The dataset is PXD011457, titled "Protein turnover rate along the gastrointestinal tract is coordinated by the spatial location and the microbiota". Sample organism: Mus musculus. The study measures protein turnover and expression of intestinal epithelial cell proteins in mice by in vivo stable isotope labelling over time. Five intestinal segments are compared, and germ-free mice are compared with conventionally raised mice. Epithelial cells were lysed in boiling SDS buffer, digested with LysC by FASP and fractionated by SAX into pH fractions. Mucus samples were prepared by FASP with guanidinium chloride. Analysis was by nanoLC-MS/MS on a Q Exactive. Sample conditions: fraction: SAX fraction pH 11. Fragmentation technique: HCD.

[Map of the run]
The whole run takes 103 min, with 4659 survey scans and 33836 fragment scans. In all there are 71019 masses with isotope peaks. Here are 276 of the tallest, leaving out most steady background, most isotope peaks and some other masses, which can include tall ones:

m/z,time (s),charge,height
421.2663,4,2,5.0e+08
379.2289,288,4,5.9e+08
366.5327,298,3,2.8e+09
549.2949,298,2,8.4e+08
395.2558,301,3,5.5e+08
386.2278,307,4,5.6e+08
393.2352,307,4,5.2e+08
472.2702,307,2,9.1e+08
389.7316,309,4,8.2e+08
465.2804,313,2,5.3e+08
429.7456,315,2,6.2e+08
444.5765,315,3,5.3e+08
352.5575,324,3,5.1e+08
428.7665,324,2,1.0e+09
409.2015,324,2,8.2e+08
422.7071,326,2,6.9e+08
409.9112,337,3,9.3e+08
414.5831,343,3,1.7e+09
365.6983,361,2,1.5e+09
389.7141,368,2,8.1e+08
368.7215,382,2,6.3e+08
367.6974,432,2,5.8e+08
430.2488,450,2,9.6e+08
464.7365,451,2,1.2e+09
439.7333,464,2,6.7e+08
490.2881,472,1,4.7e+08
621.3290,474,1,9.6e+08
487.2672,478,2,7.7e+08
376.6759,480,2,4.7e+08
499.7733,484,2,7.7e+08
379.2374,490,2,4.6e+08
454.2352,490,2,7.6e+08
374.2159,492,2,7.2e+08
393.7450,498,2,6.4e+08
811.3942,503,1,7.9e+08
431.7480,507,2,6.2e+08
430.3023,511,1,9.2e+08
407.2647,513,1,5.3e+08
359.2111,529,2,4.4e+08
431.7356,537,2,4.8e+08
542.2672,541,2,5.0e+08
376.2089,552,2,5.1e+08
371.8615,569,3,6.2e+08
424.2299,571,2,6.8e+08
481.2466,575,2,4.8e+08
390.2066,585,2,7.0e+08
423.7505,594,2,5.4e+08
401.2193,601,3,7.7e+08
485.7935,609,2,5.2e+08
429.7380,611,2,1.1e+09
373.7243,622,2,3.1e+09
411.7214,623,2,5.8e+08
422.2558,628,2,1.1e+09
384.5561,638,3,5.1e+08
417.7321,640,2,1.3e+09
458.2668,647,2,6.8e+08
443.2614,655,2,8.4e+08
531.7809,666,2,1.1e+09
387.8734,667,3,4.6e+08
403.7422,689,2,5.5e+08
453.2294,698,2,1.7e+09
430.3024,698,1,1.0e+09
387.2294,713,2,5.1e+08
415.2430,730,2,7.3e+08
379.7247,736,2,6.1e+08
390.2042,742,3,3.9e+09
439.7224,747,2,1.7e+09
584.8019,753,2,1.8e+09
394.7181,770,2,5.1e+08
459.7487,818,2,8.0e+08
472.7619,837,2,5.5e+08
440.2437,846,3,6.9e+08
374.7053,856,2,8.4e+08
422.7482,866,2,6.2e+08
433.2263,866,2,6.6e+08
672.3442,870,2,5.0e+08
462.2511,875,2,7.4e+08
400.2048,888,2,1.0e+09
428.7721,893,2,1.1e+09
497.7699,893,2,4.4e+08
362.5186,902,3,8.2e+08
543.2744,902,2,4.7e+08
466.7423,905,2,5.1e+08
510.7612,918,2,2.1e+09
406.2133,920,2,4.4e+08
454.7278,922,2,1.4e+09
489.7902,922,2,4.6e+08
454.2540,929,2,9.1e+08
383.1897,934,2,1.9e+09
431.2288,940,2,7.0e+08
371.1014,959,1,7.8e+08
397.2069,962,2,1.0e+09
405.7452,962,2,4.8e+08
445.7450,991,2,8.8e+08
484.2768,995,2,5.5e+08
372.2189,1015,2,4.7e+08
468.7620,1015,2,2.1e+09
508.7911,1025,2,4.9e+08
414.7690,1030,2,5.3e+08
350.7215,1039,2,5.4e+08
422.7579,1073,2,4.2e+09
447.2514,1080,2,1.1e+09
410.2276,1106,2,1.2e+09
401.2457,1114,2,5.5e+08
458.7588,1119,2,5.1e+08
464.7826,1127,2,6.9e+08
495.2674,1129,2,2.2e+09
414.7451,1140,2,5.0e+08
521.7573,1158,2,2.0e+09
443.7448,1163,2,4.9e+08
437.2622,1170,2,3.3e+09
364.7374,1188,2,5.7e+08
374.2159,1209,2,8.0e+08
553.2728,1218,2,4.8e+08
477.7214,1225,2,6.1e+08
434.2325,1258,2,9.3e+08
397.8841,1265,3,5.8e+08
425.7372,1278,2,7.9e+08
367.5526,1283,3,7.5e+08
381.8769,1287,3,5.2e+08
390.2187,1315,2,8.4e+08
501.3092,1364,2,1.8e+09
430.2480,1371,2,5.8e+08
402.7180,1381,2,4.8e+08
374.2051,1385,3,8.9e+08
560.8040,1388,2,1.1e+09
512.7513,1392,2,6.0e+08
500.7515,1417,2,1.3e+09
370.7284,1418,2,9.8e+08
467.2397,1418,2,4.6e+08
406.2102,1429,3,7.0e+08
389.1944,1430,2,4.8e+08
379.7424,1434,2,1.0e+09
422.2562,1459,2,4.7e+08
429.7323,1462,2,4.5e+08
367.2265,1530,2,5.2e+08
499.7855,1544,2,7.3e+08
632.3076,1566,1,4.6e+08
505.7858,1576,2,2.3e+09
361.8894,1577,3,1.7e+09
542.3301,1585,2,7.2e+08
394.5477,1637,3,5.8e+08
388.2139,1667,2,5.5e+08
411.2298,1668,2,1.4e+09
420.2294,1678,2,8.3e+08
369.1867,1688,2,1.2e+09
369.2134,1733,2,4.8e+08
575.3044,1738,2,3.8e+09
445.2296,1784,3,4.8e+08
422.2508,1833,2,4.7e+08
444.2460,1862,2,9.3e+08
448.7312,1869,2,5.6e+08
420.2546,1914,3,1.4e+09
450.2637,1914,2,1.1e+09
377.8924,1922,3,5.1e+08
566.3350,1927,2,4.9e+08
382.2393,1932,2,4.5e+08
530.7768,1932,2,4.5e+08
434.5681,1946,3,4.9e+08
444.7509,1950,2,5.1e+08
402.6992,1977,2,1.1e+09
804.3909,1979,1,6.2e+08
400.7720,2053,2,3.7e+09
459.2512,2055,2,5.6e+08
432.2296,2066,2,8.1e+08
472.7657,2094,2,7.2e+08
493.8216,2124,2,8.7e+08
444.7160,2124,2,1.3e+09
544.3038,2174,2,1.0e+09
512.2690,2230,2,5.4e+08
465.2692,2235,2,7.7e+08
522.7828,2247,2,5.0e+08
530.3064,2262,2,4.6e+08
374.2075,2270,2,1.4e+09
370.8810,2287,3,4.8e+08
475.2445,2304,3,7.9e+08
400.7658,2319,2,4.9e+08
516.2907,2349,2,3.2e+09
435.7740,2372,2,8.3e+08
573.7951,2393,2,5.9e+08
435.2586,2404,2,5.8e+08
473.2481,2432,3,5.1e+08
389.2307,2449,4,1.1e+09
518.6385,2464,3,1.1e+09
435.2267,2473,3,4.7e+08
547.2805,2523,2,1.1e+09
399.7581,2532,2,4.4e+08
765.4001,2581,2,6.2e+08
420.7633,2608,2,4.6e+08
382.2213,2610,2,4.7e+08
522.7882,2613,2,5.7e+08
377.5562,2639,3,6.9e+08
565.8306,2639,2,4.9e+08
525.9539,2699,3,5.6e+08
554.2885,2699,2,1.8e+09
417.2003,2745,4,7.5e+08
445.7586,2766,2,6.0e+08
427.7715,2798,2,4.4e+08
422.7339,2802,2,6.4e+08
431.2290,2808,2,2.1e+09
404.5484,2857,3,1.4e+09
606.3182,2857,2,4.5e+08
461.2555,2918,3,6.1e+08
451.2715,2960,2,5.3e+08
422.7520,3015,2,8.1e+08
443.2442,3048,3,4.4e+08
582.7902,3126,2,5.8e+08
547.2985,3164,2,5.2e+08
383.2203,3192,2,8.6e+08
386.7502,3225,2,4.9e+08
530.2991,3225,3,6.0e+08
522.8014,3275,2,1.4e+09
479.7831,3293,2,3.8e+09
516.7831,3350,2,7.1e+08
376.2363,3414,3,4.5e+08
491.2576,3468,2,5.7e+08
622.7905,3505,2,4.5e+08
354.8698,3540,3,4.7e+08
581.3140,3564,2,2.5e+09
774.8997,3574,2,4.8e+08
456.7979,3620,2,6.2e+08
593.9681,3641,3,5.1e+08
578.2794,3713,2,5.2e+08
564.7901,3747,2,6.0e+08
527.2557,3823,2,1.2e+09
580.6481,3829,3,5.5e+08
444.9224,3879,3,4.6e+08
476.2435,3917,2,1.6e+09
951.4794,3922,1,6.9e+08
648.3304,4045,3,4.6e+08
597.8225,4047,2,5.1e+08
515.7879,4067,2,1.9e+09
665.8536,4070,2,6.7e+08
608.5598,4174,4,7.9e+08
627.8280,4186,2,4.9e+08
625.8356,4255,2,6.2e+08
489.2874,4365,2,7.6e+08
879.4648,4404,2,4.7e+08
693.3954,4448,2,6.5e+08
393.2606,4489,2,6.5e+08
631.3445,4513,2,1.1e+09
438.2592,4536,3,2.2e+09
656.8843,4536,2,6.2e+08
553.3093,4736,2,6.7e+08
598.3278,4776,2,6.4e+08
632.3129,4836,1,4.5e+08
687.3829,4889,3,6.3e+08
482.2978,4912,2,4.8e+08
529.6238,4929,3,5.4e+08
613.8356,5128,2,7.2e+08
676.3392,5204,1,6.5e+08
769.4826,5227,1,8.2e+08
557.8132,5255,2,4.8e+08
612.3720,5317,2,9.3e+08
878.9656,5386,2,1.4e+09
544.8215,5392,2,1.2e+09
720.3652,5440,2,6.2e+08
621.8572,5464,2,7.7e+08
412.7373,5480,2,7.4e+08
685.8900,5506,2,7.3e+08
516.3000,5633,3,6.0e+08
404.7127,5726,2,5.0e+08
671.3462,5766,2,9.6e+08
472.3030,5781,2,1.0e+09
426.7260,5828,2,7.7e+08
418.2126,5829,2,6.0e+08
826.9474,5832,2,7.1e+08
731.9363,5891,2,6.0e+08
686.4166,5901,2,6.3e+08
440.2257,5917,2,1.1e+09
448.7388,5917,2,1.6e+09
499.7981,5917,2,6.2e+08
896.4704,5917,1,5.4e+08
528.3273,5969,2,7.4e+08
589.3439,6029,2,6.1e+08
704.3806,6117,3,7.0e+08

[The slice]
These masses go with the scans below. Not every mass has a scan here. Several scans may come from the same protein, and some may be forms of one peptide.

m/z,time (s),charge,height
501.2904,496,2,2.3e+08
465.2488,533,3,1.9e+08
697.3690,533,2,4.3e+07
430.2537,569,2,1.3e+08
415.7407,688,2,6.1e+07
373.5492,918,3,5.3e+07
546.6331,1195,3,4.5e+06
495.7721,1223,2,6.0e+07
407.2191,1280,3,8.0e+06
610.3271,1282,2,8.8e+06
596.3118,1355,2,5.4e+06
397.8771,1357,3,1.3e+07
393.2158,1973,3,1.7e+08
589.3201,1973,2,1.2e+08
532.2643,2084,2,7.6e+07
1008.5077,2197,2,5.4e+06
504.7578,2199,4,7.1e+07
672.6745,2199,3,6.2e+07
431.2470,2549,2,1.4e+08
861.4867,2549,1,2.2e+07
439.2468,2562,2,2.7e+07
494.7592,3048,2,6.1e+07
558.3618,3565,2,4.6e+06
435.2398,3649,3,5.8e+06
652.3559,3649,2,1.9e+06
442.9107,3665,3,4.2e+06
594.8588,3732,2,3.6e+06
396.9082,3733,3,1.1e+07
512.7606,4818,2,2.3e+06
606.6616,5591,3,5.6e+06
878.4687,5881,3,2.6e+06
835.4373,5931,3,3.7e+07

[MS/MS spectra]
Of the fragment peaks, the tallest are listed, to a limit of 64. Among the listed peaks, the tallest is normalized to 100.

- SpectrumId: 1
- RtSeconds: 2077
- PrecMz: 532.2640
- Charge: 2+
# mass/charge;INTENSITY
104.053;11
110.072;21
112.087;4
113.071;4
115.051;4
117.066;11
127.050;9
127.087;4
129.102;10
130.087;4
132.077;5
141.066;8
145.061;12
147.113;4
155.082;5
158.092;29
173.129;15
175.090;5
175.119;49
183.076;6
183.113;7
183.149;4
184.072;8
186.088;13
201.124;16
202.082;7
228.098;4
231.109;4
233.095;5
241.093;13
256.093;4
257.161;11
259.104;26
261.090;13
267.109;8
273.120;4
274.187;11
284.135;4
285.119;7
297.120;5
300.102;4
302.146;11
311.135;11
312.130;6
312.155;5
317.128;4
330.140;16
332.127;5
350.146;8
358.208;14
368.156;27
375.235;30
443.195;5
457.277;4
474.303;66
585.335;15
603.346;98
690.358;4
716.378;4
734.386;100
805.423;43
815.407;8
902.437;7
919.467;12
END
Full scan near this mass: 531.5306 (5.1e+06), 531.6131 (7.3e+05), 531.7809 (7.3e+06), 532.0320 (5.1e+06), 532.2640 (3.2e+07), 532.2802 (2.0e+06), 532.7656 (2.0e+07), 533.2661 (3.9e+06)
Proposed sequence: GSNAMEVTVR (prob. 99%)
Peak labels: {"175.119": "y(1) +R", "274.187": "y(2) +V", "375.235": "y(3) +T", "474.303": "y(4) +V", "603.346": "y(5) +E", "734.386": "y(6) +M", "805.423": "y(7) +A", "919.467": "y(8) +N", "145.061": "b(2) +GS", "259.104": "b(3) +N", "330.140": "b(4) +A", "158.092": "y(1)-17", "257.161": "y(2)-17", "358.208": "y(3)-17", "457.277": "y(4)-17", "585.335": "y(5)-18", "716.378": "y(6)-18", "902.437": "y(8)-17", "127.050": "b(2)-18", "241.093": "b(3)-18", "312.130": "b(4)-18", "117.066": "a(2)", "231.109": "a(3)", "302.146": "a(4)", "173.129": "int. VT-28", "183.113": "int. VT-18", "184.072": "int. SN-18", "186.088": "int. NA", "201.124": "int. VT", "202.082": "int. SN", "233.095": "int. ME-28", "261.090": "int. ME", "273.120": "int. SNA", "317.128": "int. NAM", "332.127": "int. AME", "104.053": "immonium M", "112.087": "immonium R-17"}

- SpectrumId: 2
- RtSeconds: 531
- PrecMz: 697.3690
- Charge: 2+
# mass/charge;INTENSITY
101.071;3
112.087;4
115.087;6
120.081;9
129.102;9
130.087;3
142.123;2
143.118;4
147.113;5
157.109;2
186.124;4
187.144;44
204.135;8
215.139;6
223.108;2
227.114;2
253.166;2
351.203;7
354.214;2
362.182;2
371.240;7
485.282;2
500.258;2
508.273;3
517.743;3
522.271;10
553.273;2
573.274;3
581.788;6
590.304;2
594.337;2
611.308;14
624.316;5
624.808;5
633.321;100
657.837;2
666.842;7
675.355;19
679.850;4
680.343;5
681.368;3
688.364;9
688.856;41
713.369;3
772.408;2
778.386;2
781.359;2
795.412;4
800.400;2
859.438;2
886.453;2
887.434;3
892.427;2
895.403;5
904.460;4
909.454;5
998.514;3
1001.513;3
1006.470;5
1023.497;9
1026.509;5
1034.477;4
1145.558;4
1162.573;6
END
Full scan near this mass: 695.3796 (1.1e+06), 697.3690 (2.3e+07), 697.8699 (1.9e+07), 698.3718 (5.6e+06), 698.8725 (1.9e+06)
Proposed sequence: TIRNNNSSRFGK (prob. 99%)
Peak labels: {"147.113": "y(1) +K", "204.135": "y(2) +G", "351.203": "y(3) +F", "594.337": "y(5) +SR", "681.368": "y(6) +S", "795.412": "y(7) +N", "909.454": "y(8) +N", "1023.497": "y(9) +N", "590.304": "y(10)^2+ +R", "215.139": "b(2) +TI", "371.240": "b(3) +R", "485.282": "b(4) +N", "713.369": "b(6) +NN", "800.400": "b(7) +S", "887.434": "b(8) +S", "522.271": "b(9)^2+ +R", "624.316": "b(11)^2+ +FG", "129.102": "y(1)-18", "130.087": "y(1)-17", "186.124": "y(2)-18", "778.386": "y(7)-17", "892.427": "y(8)-17", "1006.470": "y(9)-17", "1162.573": "y(10)-17", "581.788": "y(10)-17^2+", "354.214": "b(3)-17", "1026.509": "b(9)-17", "187.144": "a(2)", "772.408": "a(7)", "859.438": "a(8)", "688.364": "parent-18^2+", "688.856": "parent-17^2+", "112.087": "immonium R-17", "120.081": "immonium F"}

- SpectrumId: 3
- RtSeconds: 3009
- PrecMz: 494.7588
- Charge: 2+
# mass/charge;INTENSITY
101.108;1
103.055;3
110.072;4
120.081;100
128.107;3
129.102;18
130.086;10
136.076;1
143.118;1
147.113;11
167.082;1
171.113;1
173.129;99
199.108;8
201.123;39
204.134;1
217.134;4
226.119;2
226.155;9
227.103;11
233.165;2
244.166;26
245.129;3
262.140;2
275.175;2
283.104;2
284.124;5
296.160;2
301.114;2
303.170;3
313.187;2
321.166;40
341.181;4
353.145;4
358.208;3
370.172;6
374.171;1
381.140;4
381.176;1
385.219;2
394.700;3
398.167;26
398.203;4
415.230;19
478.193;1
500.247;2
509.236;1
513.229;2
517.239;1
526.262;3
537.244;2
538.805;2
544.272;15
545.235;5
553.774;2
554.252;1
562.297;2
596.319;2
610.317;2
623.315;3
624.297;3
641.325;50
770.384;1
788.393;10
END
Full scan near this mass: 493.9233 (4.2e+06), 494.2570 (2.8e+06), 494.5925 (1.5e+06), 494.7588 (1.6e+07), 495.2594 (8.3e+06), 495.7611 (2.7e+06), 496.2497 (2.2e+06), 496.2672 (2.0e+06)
Proposed sequence: SLFPEGNPK (prob. 99%)
Peak labels: {"147.113": "y(1) +K", "244.166": "y(2) +P", "358.208": "y(3) +N", "415.230": "y(4) +G", "544.272": "y(5) +E", "641.325": "y(6) +P", "321.166": "y(6)^2+", "788.393": "y(7) +F", "394.700": "y(7)^2+", "201.123": "b(2) +SL", "129.102": "y(1)-18", "130.086": "y(1)-17", "226.155": "y(2)-18", "341.181": "y(3)-17", "398.203": "y(4)-17", "526.262": "y(5)-18", "623.315": "y(6)-18", "624.297": "y(6)-17", "770.384": "y(7)-18", "173.129": "a(2)", "199.108": "int. PE-28", "217.134": "int. FP-28", "227.103": "int. PE", "245.129": "int. FP", "283.104": "int. EGN-18", "284.124": "int. PEG", "301.114": "int. EGN", "374.171": "int. FPE", "398.167": "int. PEGN", "101.108": "immonium K", "120.081": "immonium F"}

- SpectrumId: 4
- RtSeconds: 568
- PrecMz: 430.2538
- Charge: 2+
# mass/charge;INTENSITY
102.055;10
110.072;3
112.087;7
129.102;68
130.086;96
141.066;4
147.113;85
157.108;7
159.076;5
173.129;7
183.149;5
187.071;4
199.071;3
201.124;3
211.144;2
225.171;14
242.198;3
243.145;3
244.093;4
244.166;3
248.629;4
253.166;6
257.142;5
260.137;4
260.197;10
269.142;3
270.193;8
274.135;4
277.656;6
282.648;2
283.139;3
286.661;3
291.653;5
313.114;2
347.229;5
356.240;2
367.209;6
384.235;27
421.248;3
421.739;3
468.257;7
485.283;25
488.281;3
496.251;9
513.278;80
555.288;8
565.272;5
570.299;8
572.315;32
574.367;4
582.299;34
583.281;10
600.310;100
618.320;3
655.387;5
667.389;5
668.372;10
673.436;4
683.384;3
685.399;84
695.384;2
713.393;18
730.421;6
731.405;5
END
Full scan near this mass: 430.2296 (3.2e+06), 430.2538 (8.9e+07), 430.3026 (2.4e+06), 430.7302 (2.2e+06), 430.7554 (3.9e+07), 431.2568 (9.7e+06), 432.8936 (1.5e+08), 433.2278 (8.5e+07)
Proposed sequence: RINESIK (prob. 99%)
Peak labels: {"147.113": "y(1) +K", "260.197": "y(2) +I", "347.229": "y(3) +S", "270.193": "b(2) +RI", "384.235": "b(3) +N", "513.278": "b(4) +E", "257.142": "b(4)^2+", "600.310": "b(5) +S", "713.393": "b(6) +I", "129.102": "y(1)-18", "130.086": "y(1)-17", "253.166": "b(2)-17", "367.209": "b(3)-17", "496.251": "b(4)-17", "248.629": "b(4)-17^2+", "582.299": "b(5)-18", "583.281": "b(5)-17", "291.653": "b(5)-18^2+", "695.384": "b(6)-18", "242.198": "a(2)", "356.240": "a(3)", "485.283": "a(4)", "572.315": "a(5)", "685.399": "a(6)", "421.248": "parent-18^2+", "421.739": "parent-17^2+", "173.129": "int. SI-28", "201.124": "int. SI", "244.093": "int. NE", "102.055": "immonium E", "112.087": "immonium R-17"}

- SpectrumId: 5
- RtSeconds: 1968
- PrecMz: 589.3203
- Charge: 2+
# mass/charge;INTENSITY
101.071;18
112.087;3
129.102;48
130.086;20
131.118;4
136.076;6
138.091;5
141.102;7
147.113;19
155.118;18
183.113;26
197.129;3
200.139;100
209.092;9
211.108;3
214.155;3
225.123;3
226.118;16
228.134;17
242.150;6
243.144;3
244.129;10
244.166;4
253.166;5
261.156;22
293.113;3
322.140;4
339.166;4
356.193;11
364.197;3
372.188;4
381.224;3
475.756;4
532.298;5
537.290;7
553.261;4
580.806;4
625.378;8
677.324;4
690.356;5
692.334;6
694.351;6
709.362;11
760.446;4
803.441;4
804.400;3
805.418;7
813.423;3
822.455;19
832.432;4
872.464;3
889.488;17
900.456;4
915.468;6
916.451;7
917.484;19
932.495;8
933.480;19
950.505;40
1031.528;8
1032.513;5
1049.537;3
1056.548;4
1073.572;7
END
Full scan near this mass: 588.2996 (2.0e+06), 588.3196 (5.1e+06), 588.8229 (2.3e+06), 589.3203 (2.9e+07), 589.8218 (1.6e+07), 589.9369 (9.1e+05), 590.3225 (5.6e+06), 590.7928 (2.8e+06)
Proposed sequence: NLQLRYENK (prob. 99%)
Peak labels: {"147.113": "y(1) +K", "261.156": "y(2) +N", "553.261": "y(4) +YE", "709.362": "y(5) +R", "950.505": "y(7) +QL", "475.756": "y(7)^2+", "532.298": "y(8)^2+ +L", "228.134": "b(2) +NL", "356.193": "b(3) +Q", "625.378": "b(5) +LR", "917.484": "b(7) +YE", "1031.528": "b(8) +N", "129.102": "y(1)-18", "130.086": "y(1)-17", "243.144": "y(2)-18", "244.129": "y(2)-17", "372.188": "y(3)-18", "692.334": "y(5)-17", "805.418": "y(6)-17", "932.495": "y(7)-18", "933.480": "y(7)-17", "211.108": "b(2)-17", "339.166": "b(3)-17", "900.456": "b(7)-17", "200.139": "a(2)", "889.488": "a(7)", "580.806": "parent-17^2+", "214.155": "int. LQ-28", "242.150": "int. LQ", "293.113": "int. YE", "101.071": "immonium Q", "112.087": "immonium R-17", "136.076": "immonium Y"}

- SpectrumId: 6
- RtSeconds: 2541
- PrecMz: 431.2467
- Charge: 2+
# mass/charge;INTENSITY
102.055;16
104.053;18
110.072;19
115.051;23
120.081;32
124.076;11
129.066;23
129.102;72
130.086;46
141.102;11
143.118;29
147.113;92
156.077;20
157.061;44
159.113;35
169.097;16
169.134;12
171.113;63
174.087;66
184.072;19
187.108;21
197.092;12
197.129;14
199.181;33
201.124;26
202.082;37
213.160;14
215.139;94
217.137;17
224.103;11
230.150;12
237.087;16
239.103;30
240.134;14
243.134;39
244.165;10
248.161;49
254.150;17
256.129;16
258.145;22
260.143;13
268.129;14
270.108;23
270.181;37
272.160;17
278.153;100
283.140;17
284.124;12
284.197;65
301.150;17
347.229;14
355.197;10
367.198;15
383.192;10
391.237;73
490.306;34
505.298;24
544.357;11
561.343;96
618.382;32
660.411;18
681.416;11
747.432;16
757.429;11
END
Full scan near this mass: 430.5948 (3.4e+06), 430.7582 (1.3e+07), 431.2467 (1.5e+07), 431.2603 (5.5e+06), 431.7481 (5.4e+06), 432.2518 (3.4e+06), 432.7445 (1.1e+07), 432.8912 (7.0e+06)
Proposed sequence: NSVAVLMK (prob. 99%)
Peak labels: {"147.113": "y(1) +K", "278.153": "y(2) +M", "391.237": "y(3) +L", "490.306": "y(4) +V", "561.343": "y(5) +A", "660.411": "y(6) +V", "202.082": "b(2) +NS", "301.150": "b(3) +V", "129.102": "y(1)-18", "130.086": "y(1)-17", "260.143": "y(2)-18", "184.072": "b(2)-18", "283.140": "b(3)-18", "284.124": "b(3)-17", "174.087": "a(2)", "240.134": "int. SVA-18", "258.145": "int. SVA", "270.181": "int. VAV", "284.197": "int. AVL", "104.053": "immonium M"}

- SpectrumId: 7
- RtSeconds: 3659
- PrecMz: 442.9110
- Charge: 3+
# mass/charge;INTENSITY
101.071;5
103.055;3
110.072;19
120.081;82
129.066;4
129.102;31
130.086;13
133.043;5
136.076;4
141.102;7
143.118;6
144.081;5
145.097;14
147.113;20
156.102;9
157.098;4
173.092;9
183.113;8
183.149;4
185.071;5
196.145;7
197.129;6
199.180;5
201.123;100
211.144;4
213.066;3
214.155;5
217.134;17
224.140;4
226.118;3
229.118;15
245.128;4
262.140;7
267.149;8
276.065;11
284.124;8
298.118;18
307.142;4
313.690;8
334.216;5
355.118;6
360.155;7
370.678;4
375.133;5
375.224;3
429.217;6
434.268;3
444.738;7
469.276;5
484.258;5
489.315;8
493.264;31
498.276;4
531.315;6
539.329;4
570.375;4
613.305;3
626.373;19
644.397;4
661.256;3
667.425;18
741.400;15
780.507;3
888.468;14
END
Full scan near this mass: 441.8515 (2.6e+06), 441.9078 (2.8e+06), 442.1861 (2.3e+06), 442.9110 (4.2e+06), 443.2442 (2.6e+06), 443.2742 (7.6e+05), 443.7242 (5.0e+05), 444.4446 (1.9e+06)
Proposed sequence: DILPFDHSRVK (prob. 99%)
Peak labels: {"147.113": "y(1) +K", "489.315": "y(4) +SRV", "626.373": "y(5) +H", "313.690": "y(5)^2+", "741.400": "y(6) +D", "888.468": "y(7) +F", "444.738": "y(7)^2+", "493.264": "y(8)^2+ +P", "229.118": "b(2) +DI", "129.102": "y(1)-18", "130.086": "y(1)-17", "484.258": "y(8)-18^2+", "201.123": "a(2)", "183.149": "int. LP-28", "211.144": "int. LP", "217.134": "int. PF-28", "245.128": "int. PF", "360.155": "int. PFD", "110.072": "immonium H", "120.081": "immonium F"}

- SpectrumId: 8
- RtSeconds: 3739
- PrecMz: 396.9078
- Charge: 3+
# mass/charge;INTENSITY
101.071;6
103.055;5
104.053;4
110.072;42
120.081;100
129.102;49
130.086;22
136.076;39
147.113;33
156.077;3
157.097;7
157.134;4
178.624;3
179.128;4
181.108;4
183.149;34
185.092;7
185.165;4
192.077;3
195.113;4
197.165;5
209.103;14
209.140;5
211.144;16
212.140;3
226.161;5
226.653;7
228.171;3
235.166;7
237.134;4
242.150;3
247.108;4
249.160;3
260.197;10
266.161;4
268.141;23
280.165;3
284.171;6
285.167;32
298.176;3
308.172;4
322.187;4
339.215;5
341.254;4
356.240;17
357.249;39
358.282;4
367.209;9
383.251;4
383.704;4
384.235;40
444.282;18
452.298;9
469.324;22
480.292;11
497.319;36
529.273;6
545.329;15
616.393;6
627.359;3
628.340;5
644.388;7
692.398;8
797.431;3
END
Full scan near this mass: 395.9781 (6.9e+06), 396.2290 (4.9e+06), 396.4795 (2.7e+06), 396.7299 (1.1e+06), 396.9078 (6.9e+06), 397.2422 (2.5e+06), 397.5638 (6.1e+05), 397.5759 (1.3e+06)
Proposed sequence: QRVIFTSPIK (prob. 99%)
Peak labels: {"147.113": "y(1) +K", "260.197": "y(2) +I", "357.249": "y(3) +P", "179.128": "y(3)^2+", "444.282": "y(4) +S", "545.329": "y(5) +T", "692.398": "y(6) +F", "285.167": "b(2) +QR", "384.235": "b(3) +V", "497.319": "b(4) +I", "249.160": "b(4)^2+", "644.388": "b(5) +F", "129.102": "y(1)-18", "130.086": "y(1)-17", "268.141": "b(2)-17", "367.209": "b(3)-17", "480.292": "b(4)-17", "627.359": "b(5)-17", "101.071": "a(1)", "356.240": "a(3)", "469.324": "a(4)", "616.393": "a(5)", "157.097": "int. SP-28", "183.149": "int. PI-28", "185.092": "int. SP", "211.144": "int. PI", "280.165": "int. SPI-18", "298.176": "int. SPI", "120.081": "immonium F"}

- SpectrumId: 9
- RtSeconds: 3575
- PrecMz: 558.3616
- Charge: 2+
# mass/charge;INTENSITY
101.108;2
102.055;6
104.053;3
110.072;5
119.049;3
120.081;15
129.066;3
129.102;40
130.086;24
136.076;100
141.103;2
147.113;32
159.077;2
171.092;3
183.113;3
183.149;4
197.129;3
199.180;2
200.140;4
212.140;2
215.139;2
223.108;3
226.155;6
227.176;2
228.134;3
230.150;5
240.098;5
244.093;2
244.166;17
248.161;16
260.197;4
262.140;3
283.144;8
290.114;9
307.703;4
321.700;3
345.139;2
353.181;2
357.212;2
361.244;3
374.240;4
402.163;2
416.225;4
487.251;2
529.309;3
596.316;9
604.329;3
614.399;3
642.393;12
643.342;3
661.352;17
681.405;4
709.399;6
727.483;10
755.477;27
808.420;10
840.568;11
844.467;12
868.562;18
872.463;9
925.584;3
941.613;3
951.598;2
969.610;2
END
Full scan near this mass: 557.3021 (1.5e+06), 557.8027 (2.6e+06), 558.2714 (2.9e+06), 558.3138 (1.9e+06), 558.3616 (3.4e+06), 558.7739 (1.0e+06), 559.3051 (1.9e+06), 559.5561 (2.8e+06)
Proposed sequence: TSARILLLTK (prob. 99%)
Peak labels: {"147.113": "y(1) +K", "248.161": "y(2) +T", "361.244": "y(3) +L", "416.225": "b(4)", "529.309": "b(5) +I", "642.393": "b(6) +L", "321.700": "b(6)^2+", "755.477": "b(7) +L", "868.562": "b(8) +L", "969.610": "b(9) +T", "129.102": "y(1)-18", "130.086": "y(1)-17", "230.150": "y(2)-18", "951.598": "b(9)-18", "614.399": "a(6)", "727.483": "a(7)", "840.568": "a(8)", "941.613": "a(9)", "101.108": "immonium K"}
Probably co-isolated: GSYFGTENLK (2+, m/z 558.27): y(2) 260.197, y(3) 374.240, y(5) 604.329, y(6) 661.352, y(7) 808.420

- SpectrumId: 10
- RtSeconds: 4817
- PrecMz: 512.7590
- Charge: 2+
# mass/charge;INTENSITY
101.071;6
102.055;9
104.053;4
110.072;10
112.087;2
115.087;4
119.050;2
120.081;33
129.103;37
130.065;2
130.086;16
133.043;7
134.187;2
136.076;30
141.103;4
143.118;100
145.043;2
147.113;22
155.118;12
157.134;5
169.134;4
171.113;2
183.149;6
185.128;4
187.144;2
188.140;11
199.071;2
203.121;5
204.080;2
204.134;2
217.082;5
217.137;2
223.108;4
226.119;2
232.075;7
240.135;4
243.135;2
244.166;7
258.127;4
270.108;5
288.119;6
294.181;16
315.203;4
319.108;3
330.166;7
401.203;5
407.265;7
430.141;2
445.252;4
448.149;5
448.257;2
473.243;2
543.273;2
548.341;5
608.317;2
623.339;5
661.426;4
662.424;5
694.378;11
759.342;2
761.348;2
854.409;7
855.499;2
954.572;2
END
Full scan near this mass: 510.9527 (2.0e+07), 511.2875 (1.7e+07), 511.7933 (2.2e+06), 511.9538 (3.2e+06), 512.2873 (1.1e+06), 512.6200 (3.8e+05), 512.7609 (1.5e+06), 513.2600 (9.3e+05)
Proposed sequence: (cam)-LC(cam)ASELFK (prob. 90%)
Peak labels: {"147.113": "y(1) +K", "294.181": "y(2) +F", "407.265": "y(3) +L", "623.339": "y(5) +SE", "694.378": "y(6) +A", "854.409": "y(7) +C(cam)", "171.113": "b(1) +(cam)-L", "129.103": "y(1)-18", "130.086": "y(1)-17", "143.118": "a(1)", "199.071": "int. SE-18", "204.080": "int. C(cam)A-28", "217.082": "int. SE", "232.075": "int. C(cam)A", "243.135": "int. EL", "270.108": "int. ASE-18", "288.119": "int. ASE", "319.108": "int. C(cam)AS", "330.166": "int. SEL", "401.203": "int. ASEL", "448.149": "int. C(cam)ASE", "102.055": "immonium E", "120.081": "immonium F", "133.043": "immonium C(cam)"}

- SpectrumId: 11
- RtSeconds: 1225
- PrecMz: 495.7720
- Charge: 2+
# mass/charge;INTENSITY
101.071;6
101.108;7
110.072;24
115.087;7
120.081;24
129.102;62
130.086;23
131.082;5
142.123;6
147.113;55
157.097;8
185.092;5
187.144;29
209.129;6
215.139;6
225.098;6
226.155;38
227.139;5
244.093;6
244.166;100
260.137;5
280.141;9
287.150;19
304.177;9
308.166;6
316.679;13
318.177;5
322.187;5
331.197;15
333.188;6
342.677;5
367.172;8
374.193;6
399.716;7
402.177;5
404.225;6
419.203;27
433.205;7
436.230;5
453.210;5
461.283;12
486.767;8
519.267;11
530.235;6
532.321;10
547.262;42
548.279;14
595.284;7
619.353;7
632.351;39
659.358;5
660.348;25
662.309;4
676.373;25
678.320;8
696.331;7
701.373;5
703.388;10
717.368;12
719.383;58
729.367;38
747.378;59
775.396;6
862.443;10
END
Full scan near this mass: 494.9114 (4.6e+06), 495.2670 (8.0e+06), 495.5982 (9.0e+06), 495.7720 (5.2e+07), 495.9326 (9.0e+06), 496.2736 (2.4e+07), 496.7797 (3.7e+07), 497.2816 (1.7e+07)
Proposed sequence: FRDQLSPK (prob. 99%)
Peak labels: {"147.113": "y(1) +K", "244.166": "y(2) +P", "331.197": "y(3) +S", "304.177": "b(2) +FR", "419.203": "b(3) +D", "547.262": "b(4) +Q", "660.348": "b(5) +L", "747.378": "b(6) +S", "374.193": "b(6)^2+", "129.102": "y(1)-18", "130.086": "y(1)-17", "226.155": "y(2)-18", "227.139": "y(2)-17", "287.150": "b(2)-17", "402.177": "b(3)-17", "530.235": "b(4)-17", "729.367": "b(6)-18", "519.267": "a(4)", "632.351": "a(5)", "719.383": "a(6)", "486.767": "parent-18^2+", "157.097": "int. SP-28", "185.092": "int. SP", "244.093": "int. DQ", "101.071": "immonium Q", "101.108": "immonium K", "120.081": "immonium F"}

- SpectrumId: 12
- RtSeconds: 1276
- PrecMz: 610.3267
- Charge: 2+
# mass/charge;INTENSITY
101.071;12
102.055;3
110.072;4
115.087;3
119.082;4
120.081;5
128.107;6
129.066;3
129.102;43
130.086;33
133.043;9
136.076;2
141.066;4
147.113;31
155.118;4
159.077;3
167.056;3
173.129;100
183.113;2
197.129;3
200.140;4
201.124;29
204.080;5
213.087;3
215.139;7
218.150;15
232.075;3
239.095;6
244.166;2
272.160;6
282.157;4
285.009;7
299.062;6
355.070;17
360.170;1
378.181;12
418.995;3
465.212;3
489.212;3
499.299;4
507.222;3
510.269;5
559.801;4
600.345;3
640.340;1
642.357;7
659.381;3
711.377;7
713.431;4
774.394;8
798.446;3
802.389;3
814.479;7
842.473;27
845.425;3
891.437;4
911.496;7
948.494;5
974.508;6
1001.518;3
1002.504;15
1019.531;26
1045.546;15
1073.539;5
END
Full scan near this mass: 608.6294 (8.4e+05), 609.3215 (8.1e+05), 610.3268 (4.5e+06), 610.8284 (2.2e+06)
Proposed sequence: TVAARTLEC(cam)AK (prob. 99%)
Peak labels: {"147.113": "y(1) +K", "218.150": "y(2) +A", "378.181": "y(3) +C(cam)", "507.222": "y(4) +E", "948.494": "y(8)", "1019.531": "y(9) +A", "510.269": "y(9)^2+", "559.801": "y(10)^2+ +V", "201.124": "b(2) +TV", "272.160": "b(3) +A", "499.299": "b(5) +AR", "600.345": "b(6) +T", "713.431": "b(7) +L", "842.473": "b(8) +E", "1002.504": "b(9) +C(cam)", "1073.539": "b(10) +A", "129.102": "y(1)-18", "130.086": "y(1)-17", "200.140": "y(2)-18", "360.170": "y(3)-18", "489.212": "y(4)-18", "1001.518": "y(9)-18", "183.113": "b(2)-18", "173.129": "a(2)", "244.166": "a(3)", "814.479": "a(8)", "974.508": "a(9)", "1045.546": "a(10)", "197.129": "int. TL-18", "204.080": "int. C(cam)A-28", "215.139": "int. TL", "232.075": "int. C(cam)A", "102.055": "immonium E", "133.043": "immonium C(cam)"}

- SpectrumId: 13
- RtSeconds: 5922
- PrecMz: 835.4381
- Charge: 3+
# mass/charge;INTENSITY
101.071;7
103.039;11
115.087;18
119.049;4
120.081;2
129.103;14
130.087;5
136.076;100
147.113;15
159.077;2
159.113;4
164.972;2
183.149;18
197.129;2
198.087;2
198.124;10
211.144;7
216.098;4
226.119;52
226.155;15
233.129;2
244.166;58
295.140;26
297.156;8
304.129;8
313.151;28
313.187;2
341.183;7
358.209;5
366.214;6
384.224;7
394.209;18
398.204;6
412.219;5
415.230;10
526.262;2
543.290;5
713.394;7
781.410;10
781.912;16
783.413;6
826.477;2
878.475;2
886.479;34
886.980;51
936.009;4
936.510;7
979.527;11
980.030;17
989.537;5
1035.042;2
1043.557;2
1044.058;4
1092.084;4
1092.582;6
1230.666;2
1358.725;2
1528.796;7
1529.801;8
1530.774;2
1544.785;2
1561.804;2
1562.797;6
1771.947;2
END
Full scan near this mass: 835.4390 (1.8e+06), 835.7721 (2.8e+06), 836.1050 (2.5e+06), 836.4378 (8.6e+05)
Proposed sequence: ASYPQSVPIPFRGDYIGLQGNPK (prob. 99%)
Peak labels: {"147.113": "y(1) +K", "244.166": "y(2) +P", "358.209": "y(3) +N", "415.230": "y(4) +G", "543.290": "y(5) +Q", "713.394": "y(7) +GL", "826.477": "y(8) +I", "989.537": "y(9) +Y", "1561.804": "y(14)", "781.410": "y(14)^2+", "1771.947": "y(16) +PI", "886.479": "y(16)^2+", "936.009": "y(17)^2+ +V", "979.527": "y(18)^2+ +S", "1043.557": "y(19)^2+ +Q", "1092.084": "y(20)^2+ +P", "159.077": "b(2) +AS", "129.103": "y(1)-18", "130.087": "y(1)-17", "226.155": "y(2)-18", "341.183": "y(3)-17", "398.204": "y(4)-17", "526.262": "y(5)-17", "1544.785": "y(14)-17", "1035.042": "y(19)-17^2+", "304.129": "b(3)-18", "183.149": "int. PI-28", "197.129": "int. VP", "198.087": "int. QS-18", "198.124": "int. PQ-28", "211.144": "int. PI", "216.098": "int. QS", "226.119": "int. PQ", "295.140": "int. PQS-18", "313.151": "int. PQS", "412.219": "int. PQSV", "101.071": "immonium Q", "120.081": "immonium F", "136.076": "immonium Y", "781.912": "y(14)^2+ isotope", "886.980": "y(16)^2+ isotope", "936.510": "y(17)^2+ isotope", "980.030": "y(18)^2+ isotope", "1044.058": "y(19)^2+ isotope", "1092.582": "y(20)^2+ isotope"}

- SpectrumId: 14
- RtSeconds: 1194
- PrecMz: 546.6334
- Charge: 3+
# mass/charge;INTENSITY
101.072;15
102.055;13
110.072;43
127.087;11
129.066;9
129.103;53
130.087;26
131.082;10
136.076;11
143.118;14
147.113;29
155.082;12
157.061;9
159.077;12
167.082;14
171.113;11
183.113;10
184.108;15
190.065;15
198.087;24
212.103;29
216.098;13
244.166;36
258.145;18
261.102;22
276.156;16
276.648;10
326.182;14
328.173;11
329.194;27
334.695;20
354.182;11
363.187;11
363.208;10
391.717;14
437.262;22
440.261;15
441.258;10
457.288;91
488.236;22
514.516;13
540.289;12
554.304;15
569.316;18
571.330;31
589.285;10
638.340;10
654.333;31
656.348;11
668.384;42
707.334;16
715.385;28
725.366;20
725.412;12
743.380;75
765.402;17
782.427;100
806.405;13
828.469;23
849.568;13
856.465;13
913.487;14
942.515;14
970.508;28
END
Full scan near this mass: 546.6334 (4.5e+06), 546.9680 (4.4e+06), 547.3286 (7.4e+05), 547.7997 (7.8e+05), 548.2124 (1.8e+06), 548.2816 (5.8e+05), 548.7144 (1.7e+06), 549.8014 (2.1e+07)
Proposed sequence: NGRIQSSIGGPNPGRK (prob. 99%)
Peak labels: {"147.113": "y(1) +K", "457.288": "y(4) +PGR", "571.330": "y(5) +N", "668.384": "y(6) +P", "334.695": "y(6)^2+", "725.412": "y(7) +G", "363.208": "y(7)^2+", "782.427": "y(8) +G", "391.717": "y(8)^2+", "328.173": "b(3) +NGR", "441.258": "b(4) +I", "569.316": "b(5) +Q", "656.348": "b(6) +S", "743.380": "b(7) +S", "856.465": "b(8) +I", "913.487": "b(9) +G", "970.508": "b(10) +G", "129.103": "y(1)-18", "130.087": "y(1)-17", "440.261": "y(4)-17", "554.304": "y(5)-17", "326.182": "y(6)-17^2+", "765.402": "y(8)-17", "276.156": "b(5)-18^2+", "276.648": "b(5)-17^2+", "638.340": "b(6)-18", "725.366": "b(7)-18", "363.187": "b(7)-18^2+", "715.385": "a(7)", "828.469": "a(8)", "942.515": "a(10)", "127.087": "int. GP-28", "143.118": "int. IG-28", "155.082": "int. GP", "171.113": "int. IG", "184.108": "int. PN-28", "198.087": "int. QS-18", "212.103": "int. PN", "216.098": "int. QS", "258.145": "int. SIG", "101.072": "immonium Q"}

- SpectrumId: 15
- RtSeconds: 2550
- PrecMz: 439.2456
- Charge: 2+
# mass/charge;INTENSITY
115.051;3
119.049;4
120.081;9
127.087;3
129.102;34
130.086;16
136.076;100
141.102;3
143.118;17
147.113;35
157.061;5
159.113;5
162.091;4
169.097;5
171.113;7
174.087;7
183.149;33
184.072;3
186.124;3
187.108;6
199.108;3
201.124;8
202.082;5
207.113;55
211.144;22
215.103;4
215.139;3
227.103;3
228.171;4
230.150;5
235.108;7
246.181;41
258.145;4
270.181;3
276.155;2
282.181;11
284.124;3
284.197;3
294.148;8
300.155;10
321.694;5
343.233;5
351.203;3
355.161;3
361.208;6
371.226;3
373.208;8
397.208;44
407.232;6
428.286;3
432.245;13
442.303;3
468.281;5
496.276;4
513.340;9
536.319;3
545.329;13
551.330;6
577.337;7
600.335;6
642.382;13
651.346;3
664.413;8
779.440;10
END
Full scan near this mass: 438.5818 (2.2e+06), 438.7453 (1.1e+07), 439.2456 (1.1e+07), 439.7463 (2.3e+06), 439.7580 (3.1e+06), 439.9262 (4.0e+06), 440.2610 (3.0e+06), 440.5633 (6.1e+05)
Against scan 6, the neutral mass is about 16.00 Da heavier. Recurring here: that scan's b(2) and y(1). Shifted by that mass: scan 6's y(2) to 294.148, y(3) to 407.232, y(5) to 577.337.
Proposed sequence: NSVAVLM(ox)K (prob. 90%)
Peak labels: {"147.113": "y(1) +K", "294.148": "y(2) +M(ox)", "407.232": "y(3) +L", "577.337": "y(5) +AV", "202.082": "b(2) +NS", "129.102": "y(1)-18", "130.086": "y(1)-17", "230.150": "y(2)-64", "343.233": "y(3)-64", "442.303": "y(4)-64", "513.340": "y(5)-64", "184.072": "b(2)-18", "284.124": "b(3)-17", "355.161": "b(4)-17", "174.087": "a(2)"}

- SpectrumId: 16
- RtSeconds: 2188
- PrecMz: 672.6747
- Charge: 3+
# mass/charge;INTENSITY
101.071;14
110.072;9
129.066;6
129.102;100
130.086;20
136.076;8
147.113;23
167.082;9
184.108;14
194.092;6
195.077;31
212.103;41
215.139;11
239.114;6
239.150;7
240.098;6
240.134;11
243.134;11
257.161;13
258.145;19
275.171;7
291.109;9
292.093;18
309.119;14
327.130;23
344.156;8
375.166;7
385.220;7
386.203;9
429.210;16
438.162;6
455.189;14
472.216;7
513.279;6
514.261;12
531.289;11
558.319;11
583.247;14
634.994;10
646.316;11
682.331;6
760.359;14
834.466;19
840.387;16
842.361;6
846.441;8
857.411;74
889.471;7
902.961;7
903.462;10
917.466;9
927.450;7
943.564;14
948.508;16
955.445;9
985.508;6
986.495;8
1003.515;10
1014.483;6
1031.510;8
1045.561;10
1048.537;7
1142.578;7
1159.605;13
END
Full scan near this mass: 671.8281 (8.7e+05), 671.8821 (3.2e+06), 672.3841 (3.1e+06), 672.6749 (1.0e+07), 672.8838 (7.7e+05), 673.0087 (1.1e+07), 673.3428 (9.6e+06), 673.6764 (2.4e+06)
Proposed sequence: NPNYIRC(cam)IKPNDQQQK (prob. 99%)
Peak labels: {"147.113": "y(1) +K", "275.171": "y(2) +Q", "531.289": "y(4) +QQ", "646.316": "y(5) +D", "760.359": "y(6) +N", "857.411": "y(7) +P", "429.210": "y(7)^2+", "985.508": "y(8) +K", "902.961": "y(14)^2+", "212.103": "b(2) +NP", "1031.510": "b(8)", "1159.605": "b(9) +K", "129.102": "y(1)-18", "130.086": "y(1)-17", "257.161": "y(2)-18", "258.145": "y(2)-17", "385.220": "y(3)-18", "386.203": "y(3)-17", "513.279": "y(4)-18", "514.261": "y(4)-17", "840.387": "y(7)-17", "194.092": "b(2)-18", "195.077": "b(2)-17", "309.119": "b(3)-17", "1014.483": "b(8)-17", "1142.578": "b(9)-17", "184.108": "a(2)", "1003.515": "a(8)", "327.130": "int. PND", "375.166": "int. PNY", "455.189": "int. PNDQ", "558.319": "int. RC(cam)IK", "583.247": "int. PNDQQ", "101.071": "immonium Q", "136.076": "immonium Y", "903.462": "y(14)^2+ isotope"}

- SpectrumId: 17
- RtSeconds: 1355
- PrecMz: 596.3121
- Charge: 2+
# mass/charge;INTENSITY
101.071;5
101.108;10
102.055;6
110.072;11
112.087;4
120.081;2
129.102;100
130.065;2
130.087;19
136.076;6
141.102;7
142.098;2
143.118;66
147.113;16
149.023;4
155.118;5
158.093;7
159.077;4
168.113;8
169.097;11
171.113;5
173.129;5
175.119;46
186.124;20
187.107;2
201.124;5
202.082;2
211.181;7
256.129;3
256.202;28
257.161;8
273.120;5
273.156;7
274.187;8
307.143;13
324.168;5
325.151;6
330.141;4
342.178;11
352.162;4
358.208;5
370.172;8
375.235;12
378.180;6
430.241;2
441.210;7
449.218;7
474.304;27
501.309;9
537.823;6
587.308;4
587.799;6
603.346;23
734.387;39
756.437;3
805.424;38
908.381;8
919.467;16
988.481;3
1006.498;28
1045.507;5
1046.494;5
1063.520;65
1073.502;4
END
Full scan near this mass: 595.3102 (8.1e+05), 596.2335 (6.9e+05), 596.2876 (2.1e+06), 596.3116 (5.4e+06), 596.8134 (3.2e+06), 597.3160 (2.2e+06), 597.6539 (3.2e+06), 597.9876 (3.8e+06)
Compared with scan 1, this peptide measures about 128.10 Da heavier. Shared peaks include that scan's y(1), y(2), y(3), y(4), y(5), y(6), y(7) and y(8). Moved by the same mass: scan 1's b(2) to 273.156 (b(3) here).
Proposed sequence: KGSNAMEVTVR (prob. 99%)
Peak labels: {"175.119": "y(1) +R", "274.187": "y(2) +V", "375.235": "y(3) +T", "474.304": "y(4) +V", "603.346": "y(5) +E", "734.387": "y(6) +M", "805.424": "y(7) +A", "919.467": "y(8) +N", "1006.498": "y(9) +S", "1063.520": "y(10) +G", "186.124": "b(2) +KG", "273.156": "b(3) +S", "158.093": "y(1)-17", "257.161": "y(2)-17", "358.208": "y(3)-17", "988.481": "y(9)-18", "1045.507": "y(10)-18", "1046.494": "y(10)-17", "168.113": "b(2)-18", "169.097": "b(2)-17", "256.129": "b(3)-17", "370.172": "b(4)-17", "441.210": "b(5)-17", "101.108": "a(1)", "587.308": "parent-18^2+", "587.799": "parent-17^2+", "173.129": "int. VT-28", "201.124": "int. VT", "202.082": "int. SN", "273.120": "int. SNA", "330.141": "int. GSNA", "102.055": "immonium E", "112.087": "immonium R-17"}

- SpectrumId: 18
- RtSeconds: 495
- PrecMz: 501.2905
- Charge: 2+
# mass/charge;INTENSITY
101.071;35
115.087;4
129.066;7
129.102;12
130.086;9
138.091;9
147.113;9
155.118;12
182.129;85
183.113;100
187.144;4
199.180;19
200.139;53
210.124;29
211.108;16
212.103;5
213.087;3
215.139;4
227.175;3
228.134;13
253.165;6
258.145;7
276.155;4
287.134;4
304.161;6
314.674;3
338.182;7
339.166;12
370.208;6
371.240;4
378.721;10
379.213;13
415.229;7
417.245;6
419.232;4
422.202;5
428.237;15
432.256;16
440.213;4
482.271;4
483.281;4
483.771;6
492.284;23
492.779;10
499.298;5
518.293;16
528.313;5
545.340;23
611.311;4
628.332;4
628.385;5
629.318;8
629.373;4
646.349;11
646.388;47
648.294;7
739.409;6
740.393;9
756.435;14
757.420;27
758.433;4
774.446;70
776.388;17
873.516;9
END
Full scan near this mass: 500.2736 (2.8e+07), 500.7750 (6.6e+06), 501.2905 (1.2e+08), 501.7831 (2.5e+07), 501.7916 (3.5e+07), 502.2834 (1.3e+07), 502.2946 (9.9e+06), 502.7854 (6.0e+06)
Proposed sequence: QVQTLREK (prob. 99%)
Peak labels: {"147.113": "y(1) +K", "276.155": "y(2) +E", "432.256": "y(3) +R", "545.340": "y(4) +L", "646.388": "y(5) +T", "774.446": "y(6) +Q", "873.516": "y(7) +V", "228.134": "b(2) +QV", "428.237": "b(7)^2+", "129.102": "y(1)-18", "130.086": "y(1)-17", "258.145": "y(2)-18", "415.229": "y(3)-17", "528.313": "y(4)-17", "756.435": "y(6)-18", "757.420": "y(6)-17", "378.721": "y(6)-18^2+", "379.213": "y(6)-17^2+", "210.124": "b(2)-18", "211.108": "b(2)-17", "338.182": "b(3)-18", "339.166": "b(3)-17", "440.213": "b(4)-17", "419.232": "b(7)-18^2+", "101.071": "a(1)", "200.139": "a(2)", "492.284": "parent-18^2+", "492.779": "parent-17^2+", "187.144": "int. TL-28", "215.139": "int. TL", "371.240": "int. TLR", "499.298": "int. QTLR"}

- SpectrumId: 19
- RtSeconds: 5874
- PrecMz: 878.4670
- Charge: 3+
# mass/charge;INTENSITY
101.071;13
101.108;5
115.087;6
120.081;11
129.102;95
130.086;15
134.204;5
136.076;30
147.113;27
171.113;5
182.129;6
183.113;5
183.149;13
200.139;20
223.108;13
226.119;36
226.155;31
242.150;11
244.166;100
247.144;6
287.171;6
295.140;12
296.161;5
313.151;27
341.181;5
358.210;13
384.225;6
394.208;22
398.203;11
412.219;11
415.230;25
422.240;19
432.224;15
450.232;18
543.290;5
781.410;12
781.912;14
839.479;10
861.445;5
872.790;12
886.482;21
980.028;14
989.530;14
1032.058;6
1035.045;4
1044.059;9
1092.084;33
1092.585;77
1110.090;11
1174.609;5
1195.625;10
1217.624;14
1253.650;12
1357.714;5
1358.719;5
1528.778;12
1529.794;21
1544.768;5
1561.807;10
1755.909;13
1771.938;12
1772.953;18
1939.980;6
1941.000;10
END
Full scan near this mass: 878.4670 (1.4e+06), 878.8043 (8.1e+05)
Proposed sequence: KASYPQSVPIPFRGDYIGLQGNPK as its M+1 isotope (prob. 80%); else KASYPQ(deam)SVPIPFRGDYIGLQGNPK (prob. 5%)
A deamidated peptide is hard to tell from a heavier isotope of the unmodified one.
Peak labels for the leading candidate: {"147.113": "y(1) +K", "244.166": "y(2) +P", "358.210": "y(3) +N", "415.230": "y(4) +G", "543.290": "y(5) +Q", "1561.807": "y(14)", "781.410": "y(14)^2+", "1771.938": "y(16) +PI", "886.482": "y(16)^2+", "1092.084": "y(20)^2+", "200.139": "b(2) +KA", "287.171": "b(3) +S", "450.232": "b(4) +Y", "861.445": "b(8)", "129.102": "y(1)-18", "130.086": "y(1)-17", "226.155": "y(2)-18", "341.181": "y(3)-17", "398.203": "y(4)-17", "1035.045": "y(19)-17^2+", "182.129": "b(2)-18", "183.113": "b(2)-17", "432.224": "b(4)-18", "101.108": "a(1)", "422.240": "a(4)", "171.113": "int. IG", "226.119": "int. PQ", "242.150": "int. LQ", "295.140": "int. PQS-18", "313.151": "int. PQS", "412.219": "int. PQSV", "101.071": "immonium Q", "120.081": "immonium F", "136.076": "immonium Y", "781.912": "y(14)^2+ isotope", "1092.585": "y(20)^2+ isotope", "1772.953": "y(16) isotope"}

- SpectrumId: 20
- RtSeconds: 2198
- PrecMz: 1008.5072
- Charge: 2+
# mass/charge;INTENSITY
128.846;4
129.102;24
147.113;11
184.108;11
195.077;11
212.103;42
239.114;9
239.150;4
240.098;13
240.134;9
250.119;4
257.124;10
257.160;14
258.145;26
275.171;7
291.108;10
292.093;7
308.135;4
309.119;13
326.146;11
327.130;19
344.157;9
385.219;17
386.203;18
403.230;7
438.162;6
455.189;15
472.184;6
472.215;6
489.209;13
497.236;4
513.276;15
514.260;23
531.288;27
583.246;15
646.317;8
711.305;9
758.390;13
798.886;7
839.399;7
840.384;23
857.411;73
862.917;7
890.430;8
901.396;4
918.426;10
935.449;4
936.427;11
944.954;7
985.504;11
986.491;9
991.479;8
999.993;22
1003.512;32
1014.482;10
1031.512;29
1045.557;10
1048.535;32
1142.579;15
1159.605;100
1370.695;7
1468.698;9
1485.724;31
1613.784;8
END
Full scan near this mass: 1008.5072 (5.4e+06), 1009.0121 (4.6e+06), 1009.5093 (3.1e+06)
The same neutral mass as scan 16, at another charge and at about the same time. The peaks in common include scan 16's b(8), b(9), y(1), y(2), y(4), y(5), y(7) and y(8).
Proposed sequence: NPNYIRC(cam)IKPNDQQQK (prob. 99%)
Peak labels: {"147.113": "y(1) +K", "275.171": "y(2) +Q", "403.230": "y(3) +Q", "531.288": "y(4) +Q", "646.317": "y(5) +D", "857.411": "y(7) +PN", "985.504": "y(8) +K", "212.103": "b(2) +NP", "326.146": "b(3) +N", "489.209": "b(4) +Y", "758.390": "b(6) +IR", "918.426": "b(7) +C(cam)", "1031.512": "b(8) +I", "1159.605": "b(9) +K", "1370.695": "b(11) +PN", "1485.724": "b(12) +D", "1613.784": "b(13) +Q", "935.449": "b(15)^2+ +QQ", "129.102": "y(1)-18", "257.160": "y(2)-18", "258.145": "y(2)-17", "385.219": "y(3)-18", "386.203": "y(3)-17", "513.276": "y(4)-18", "514.260": "y(4)-17", "839.399": "y(7)-18", "840.384": "y(7)-17", "195.077": "b(2)-17", "308.135": "b(3)-18", "309.119": "b(3)-17", "472.184": "b(4)-17", "901.396": "b(7)-17", "1014.482": "b(8)-17", "1142.579": "b(9)-17", "1468.698": "b(12)-17", "798.886": "b(13)-17^2+", "862.917": "b(14)-17^2+", "184.108": "a(2)", "890.430": "a(7)", "1003.512": "a(8)", "999.993": "parent-17^2+", "257.124": "int. QQ", "327.130": "int. PND", "455.189": "int. PNDQ", "583.246": "int. PNDQQ", "711.305": "int. PNDQQQ"}

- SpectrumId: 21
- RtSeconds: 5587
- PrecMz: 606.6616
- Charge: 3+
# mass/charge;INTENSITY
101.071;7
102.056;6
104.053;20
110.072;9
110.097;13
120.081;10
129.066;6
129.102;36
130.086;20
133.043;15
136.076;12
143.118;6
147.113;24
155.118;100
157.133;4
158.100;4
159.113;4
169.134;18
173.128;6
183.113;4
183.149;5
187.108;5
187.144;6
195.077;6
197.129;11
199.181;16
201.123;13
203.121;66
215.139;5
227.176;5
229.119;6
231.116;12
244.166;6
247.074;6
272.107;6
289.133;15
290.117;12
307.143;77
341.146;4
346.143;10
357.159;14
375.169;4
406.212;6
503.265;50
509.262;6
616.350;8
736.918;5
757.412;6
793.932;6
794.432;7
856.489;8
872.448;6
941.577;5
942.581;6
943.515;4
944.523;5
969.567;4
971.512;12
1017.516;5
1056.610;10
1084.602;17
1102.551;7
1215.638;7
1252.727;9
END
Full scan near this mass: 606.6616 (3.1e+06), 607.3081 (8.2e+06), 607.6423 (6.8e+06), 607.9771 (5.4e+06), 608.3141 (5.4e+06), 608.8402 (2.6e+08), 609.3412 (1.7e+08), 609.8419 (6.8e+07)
Proposed sequence: VMDLEARTVSVLPVC(cam)K as its M+1 isotope (prob. 99%)
Peak labels: {"147.113": "y(1) +K", "307.143": "y(2) +C(cam)", "406.212": "y(3) +V", "503.265": "y(4) +P", "616.350": "y(5) +L", "793.932": "y(14)^2+", "231.116": "b(2) +VM", "346.143": "b(3) +D", "1102.551": "b(10)", "129.102": "y(1)-18", "130.086": "y(1)-17", "289.133": "y(2)-18", "290.117": "y(2)-17", "203.121": "a(2)", "357.159": "int. PVC(cam)", "102.056": "immonium E", "104.053": "immonium M", "133.043": "immonium C(cam)", "794.432": "y(14)^2+ isotope"}

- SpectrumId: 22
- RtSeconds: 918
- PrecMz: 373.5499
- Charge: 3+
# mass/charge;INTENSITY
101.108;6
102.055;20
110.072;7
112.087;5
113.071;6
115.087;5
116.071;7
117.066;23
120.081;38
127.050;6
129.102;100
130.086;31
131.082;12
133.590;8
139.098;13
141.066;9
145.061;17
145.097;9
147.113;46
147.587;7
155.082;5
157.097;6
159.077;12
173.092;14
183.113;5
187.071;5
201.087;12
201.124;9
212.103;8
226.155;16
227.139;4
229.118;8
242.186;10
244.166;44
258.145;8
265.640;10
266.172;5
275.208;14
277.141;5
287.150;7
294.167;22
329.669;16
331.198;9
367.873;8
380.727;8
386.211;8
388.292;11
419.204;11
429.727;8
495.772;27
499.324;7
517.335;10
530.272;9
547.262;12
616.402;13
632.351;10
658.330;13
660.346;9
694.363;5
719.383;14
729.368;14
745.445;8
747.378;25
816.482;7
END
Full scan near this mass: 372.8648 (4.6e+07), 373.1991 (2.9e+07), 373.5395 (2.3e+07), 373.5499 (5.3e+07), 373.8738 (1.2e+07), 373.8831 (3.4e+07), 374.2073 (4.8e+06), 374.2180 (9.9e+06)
Relative to scan 11, this peptide measures about 128.10 Da heavier. Recurring here: scan 11's y(1), y(2) and y(3).
Proposed sequence: KFRDQLSPK (prob. 99%)
Peak labels: {"147.113": "y(1) +K", "244.166": "y(2) +P", "331.198": "y(3) +S", "495.772": "y(8)^2+", "129.102": "y(1)-18", "130.086": "y(1)-17", "226.155": "y(2)-18", "227.139": "y(2)-17", "157.097": "y(3)-18^2+", "530.272": "b(4)-17", "265.640": "b(4)-17^2+", "658.330": "b(5)-17", "329.669": "b(5)-17^2+", "386.211": "b(6)-17^2+", "429.727": "b(7)-17^2+", "101.108": "a(1)", "367.873": "parent-17^3+", "419.204": "int. FRD", "547.262": "int. FRDQ", "112.087": "immonium R-17", "120.081": "immonium F"}

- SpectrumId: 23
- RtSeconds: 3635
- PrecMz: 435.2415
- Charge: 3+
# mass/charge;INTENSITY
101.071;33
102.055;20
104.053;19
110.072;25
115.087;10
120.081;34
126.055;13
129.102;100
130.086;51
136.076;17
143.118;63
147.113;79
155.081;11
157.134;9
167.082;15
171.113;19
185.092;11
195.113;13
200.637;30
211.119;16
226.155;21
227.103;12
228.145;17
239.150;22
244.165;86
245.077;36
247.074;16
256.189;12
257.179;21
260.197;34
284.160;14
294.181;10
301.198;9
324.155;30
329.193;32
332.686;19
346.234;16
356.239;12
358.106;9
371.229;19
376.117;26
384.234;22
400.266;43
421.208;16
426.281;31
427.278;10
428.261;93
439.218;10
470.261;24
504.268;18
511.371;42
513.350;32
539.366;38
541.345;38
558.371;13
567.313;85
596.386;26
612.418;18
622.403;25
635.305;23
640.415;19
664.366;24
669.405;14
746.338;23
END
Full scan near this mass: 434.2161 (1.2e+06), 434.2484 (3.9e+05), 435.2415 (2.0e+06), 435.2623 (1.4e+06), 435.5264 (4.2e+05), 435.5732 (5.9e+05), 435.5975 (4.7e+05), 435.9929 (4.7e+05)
Proposed sequence: ARTVLQMDELK (prob. 99%)
Peak labels: {"147.113": "y(1) +K", "260.197": "y(2) +L", "504.268": "y(4) +DE", "635.305": "y(5) +M", "228.145": "b(2) +AR", "329.193": "b(3) +T", "428.261": "b(4) +V", "541.345": "b(5) +L", "669.405": "b(6) +Q", "129.102": "y(1)-18", "130.086": "y(1)-17", "371.229": "y(3)-18", "746.338": "y(6)-17", "211.119": "b(2)-17", "301.198": "a(3)", "400.266": "a(4)", "513.350": "a(5)", "358.106": "int. MDE-18", "376.117": "int. MDE", "101.071": "immonium Q", "102.055": "immonium E", "104.053": "immonium M"}
Probably co-isolated: VRLGLTPPPEPK (3+, m/z 435.26): y(2) 244.165, b(4) 426.281, y(4) 470.261, b(5) 539.366, y(5) 567.313, b(6) 640.415, y(6) 664.366

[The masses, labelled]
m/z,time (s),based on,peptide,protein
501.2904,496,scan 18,QVQTLREK,Myo1a
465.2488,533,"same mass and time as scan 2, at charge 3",TIRNNNSSRFGK,Myo1a
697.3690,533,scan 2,TIRNNNSSRFGK,Myo1a
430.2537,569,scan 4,RINESIK,Myo1a (or a close relative)
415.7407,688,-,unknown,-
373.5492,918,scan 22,KFRDQLSPK,Myo1a
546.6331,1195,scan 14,NGRIQSSIGGPNPGRK,Nhlrc2
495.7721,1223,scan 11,FRDQLSPK,Myo1a
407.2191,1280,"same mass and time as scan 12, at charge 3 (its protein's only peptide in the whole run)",TVAARTLEC(cam)AK,Sdsl (rests on one peptide)
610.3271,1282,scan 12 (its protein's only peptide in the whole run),TVAARTLEC(cam)AK,Sdsl (rests on one peptide)
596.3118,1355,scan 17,KGSNAMEVTVR,Myo1a
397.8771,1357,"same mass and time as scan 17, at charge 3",KGSNAMEVTVR,Myo1a
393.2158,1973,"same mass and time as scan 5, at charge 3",NLQLRYENK,Myo1a
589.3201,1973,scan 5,NLQLRYENK,Myo1a
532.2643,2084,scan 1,GSNAMEVTVR,Myo1a
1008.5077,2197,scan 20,NPNYIRC(cam)IKPNDQQQK,Myo1a
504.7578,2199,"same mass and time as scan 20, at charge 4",NPNYIRC(cam)IKPNDQQQK,Myo1a
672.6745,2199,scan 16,NPNYIRC(cam)IKPNDQQQK,Myo1a
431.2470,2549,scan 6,NSVAVLMK,Myo1a
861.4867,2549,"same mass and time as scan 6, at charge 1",NSVAVLMK,Myo1a
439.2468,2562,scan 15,NSVAVLM(ox)K,Myo1a
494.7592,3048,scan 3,SLFPEGNPK,Myo1a
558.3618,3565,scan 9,TSARILLLTK,Myo1a
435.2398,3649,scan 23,ARTVLQMDELK,Mtrex
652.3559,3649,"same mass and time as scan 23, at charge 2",ARTVLQMDELK,Mtrex
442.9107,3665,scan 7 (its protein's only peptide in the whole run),DILPFDHSRVK,Ptpn12 (rests on one peptide)
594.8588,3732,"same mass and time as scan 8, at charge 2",QRVIFTSPIK,Mtrex
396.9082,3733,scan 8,QRVIFTSPIK,Mtrex
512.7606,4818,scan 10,(cam)-LC(cam)ASELFK,Myo1a
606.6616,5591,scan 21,VMDLEARTVSVLPVC(cam)K as its M+1 isotope,Nhlrc2
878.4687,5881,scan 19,KASYPQSVPIPFRGDYIGLQGNPK as its M+1 isotope (uncertain),Myo1a
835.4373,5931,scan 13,ASYPQSVPIPFRGDYIGLQGNPK,Myo1a

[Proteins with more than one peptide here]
- Scans 1, 2, 3, 4, 5, 6, 9, 10, 11, 13, 15, 16, 17, 18, 19, 20 and 22: 15 peptides of Unconventional myosin-Ia (Myo1a, O88329). These scans cover residues 27-35, 150-161, 360-366, 545-553, 569-576, 582-597, 831-855, 858-881, 909-918 and 1033-1043 of its 1043 residues. 1 of the peptides could also come from a close relative.
- Scans 8 and 23: 2 peptides of Exosome RNA helicase MTR4 (Mtrex, Q9CZU3). These scans cover residues 181-190 and 840-850 of its 1040 residues.
- Scans 14 and 21: 2 peptides of NHL repeat-containing protein 2 (Nhlrc2, Q8BZW8). These scans cover residues 254-269 and 557-572 of its 725 residues.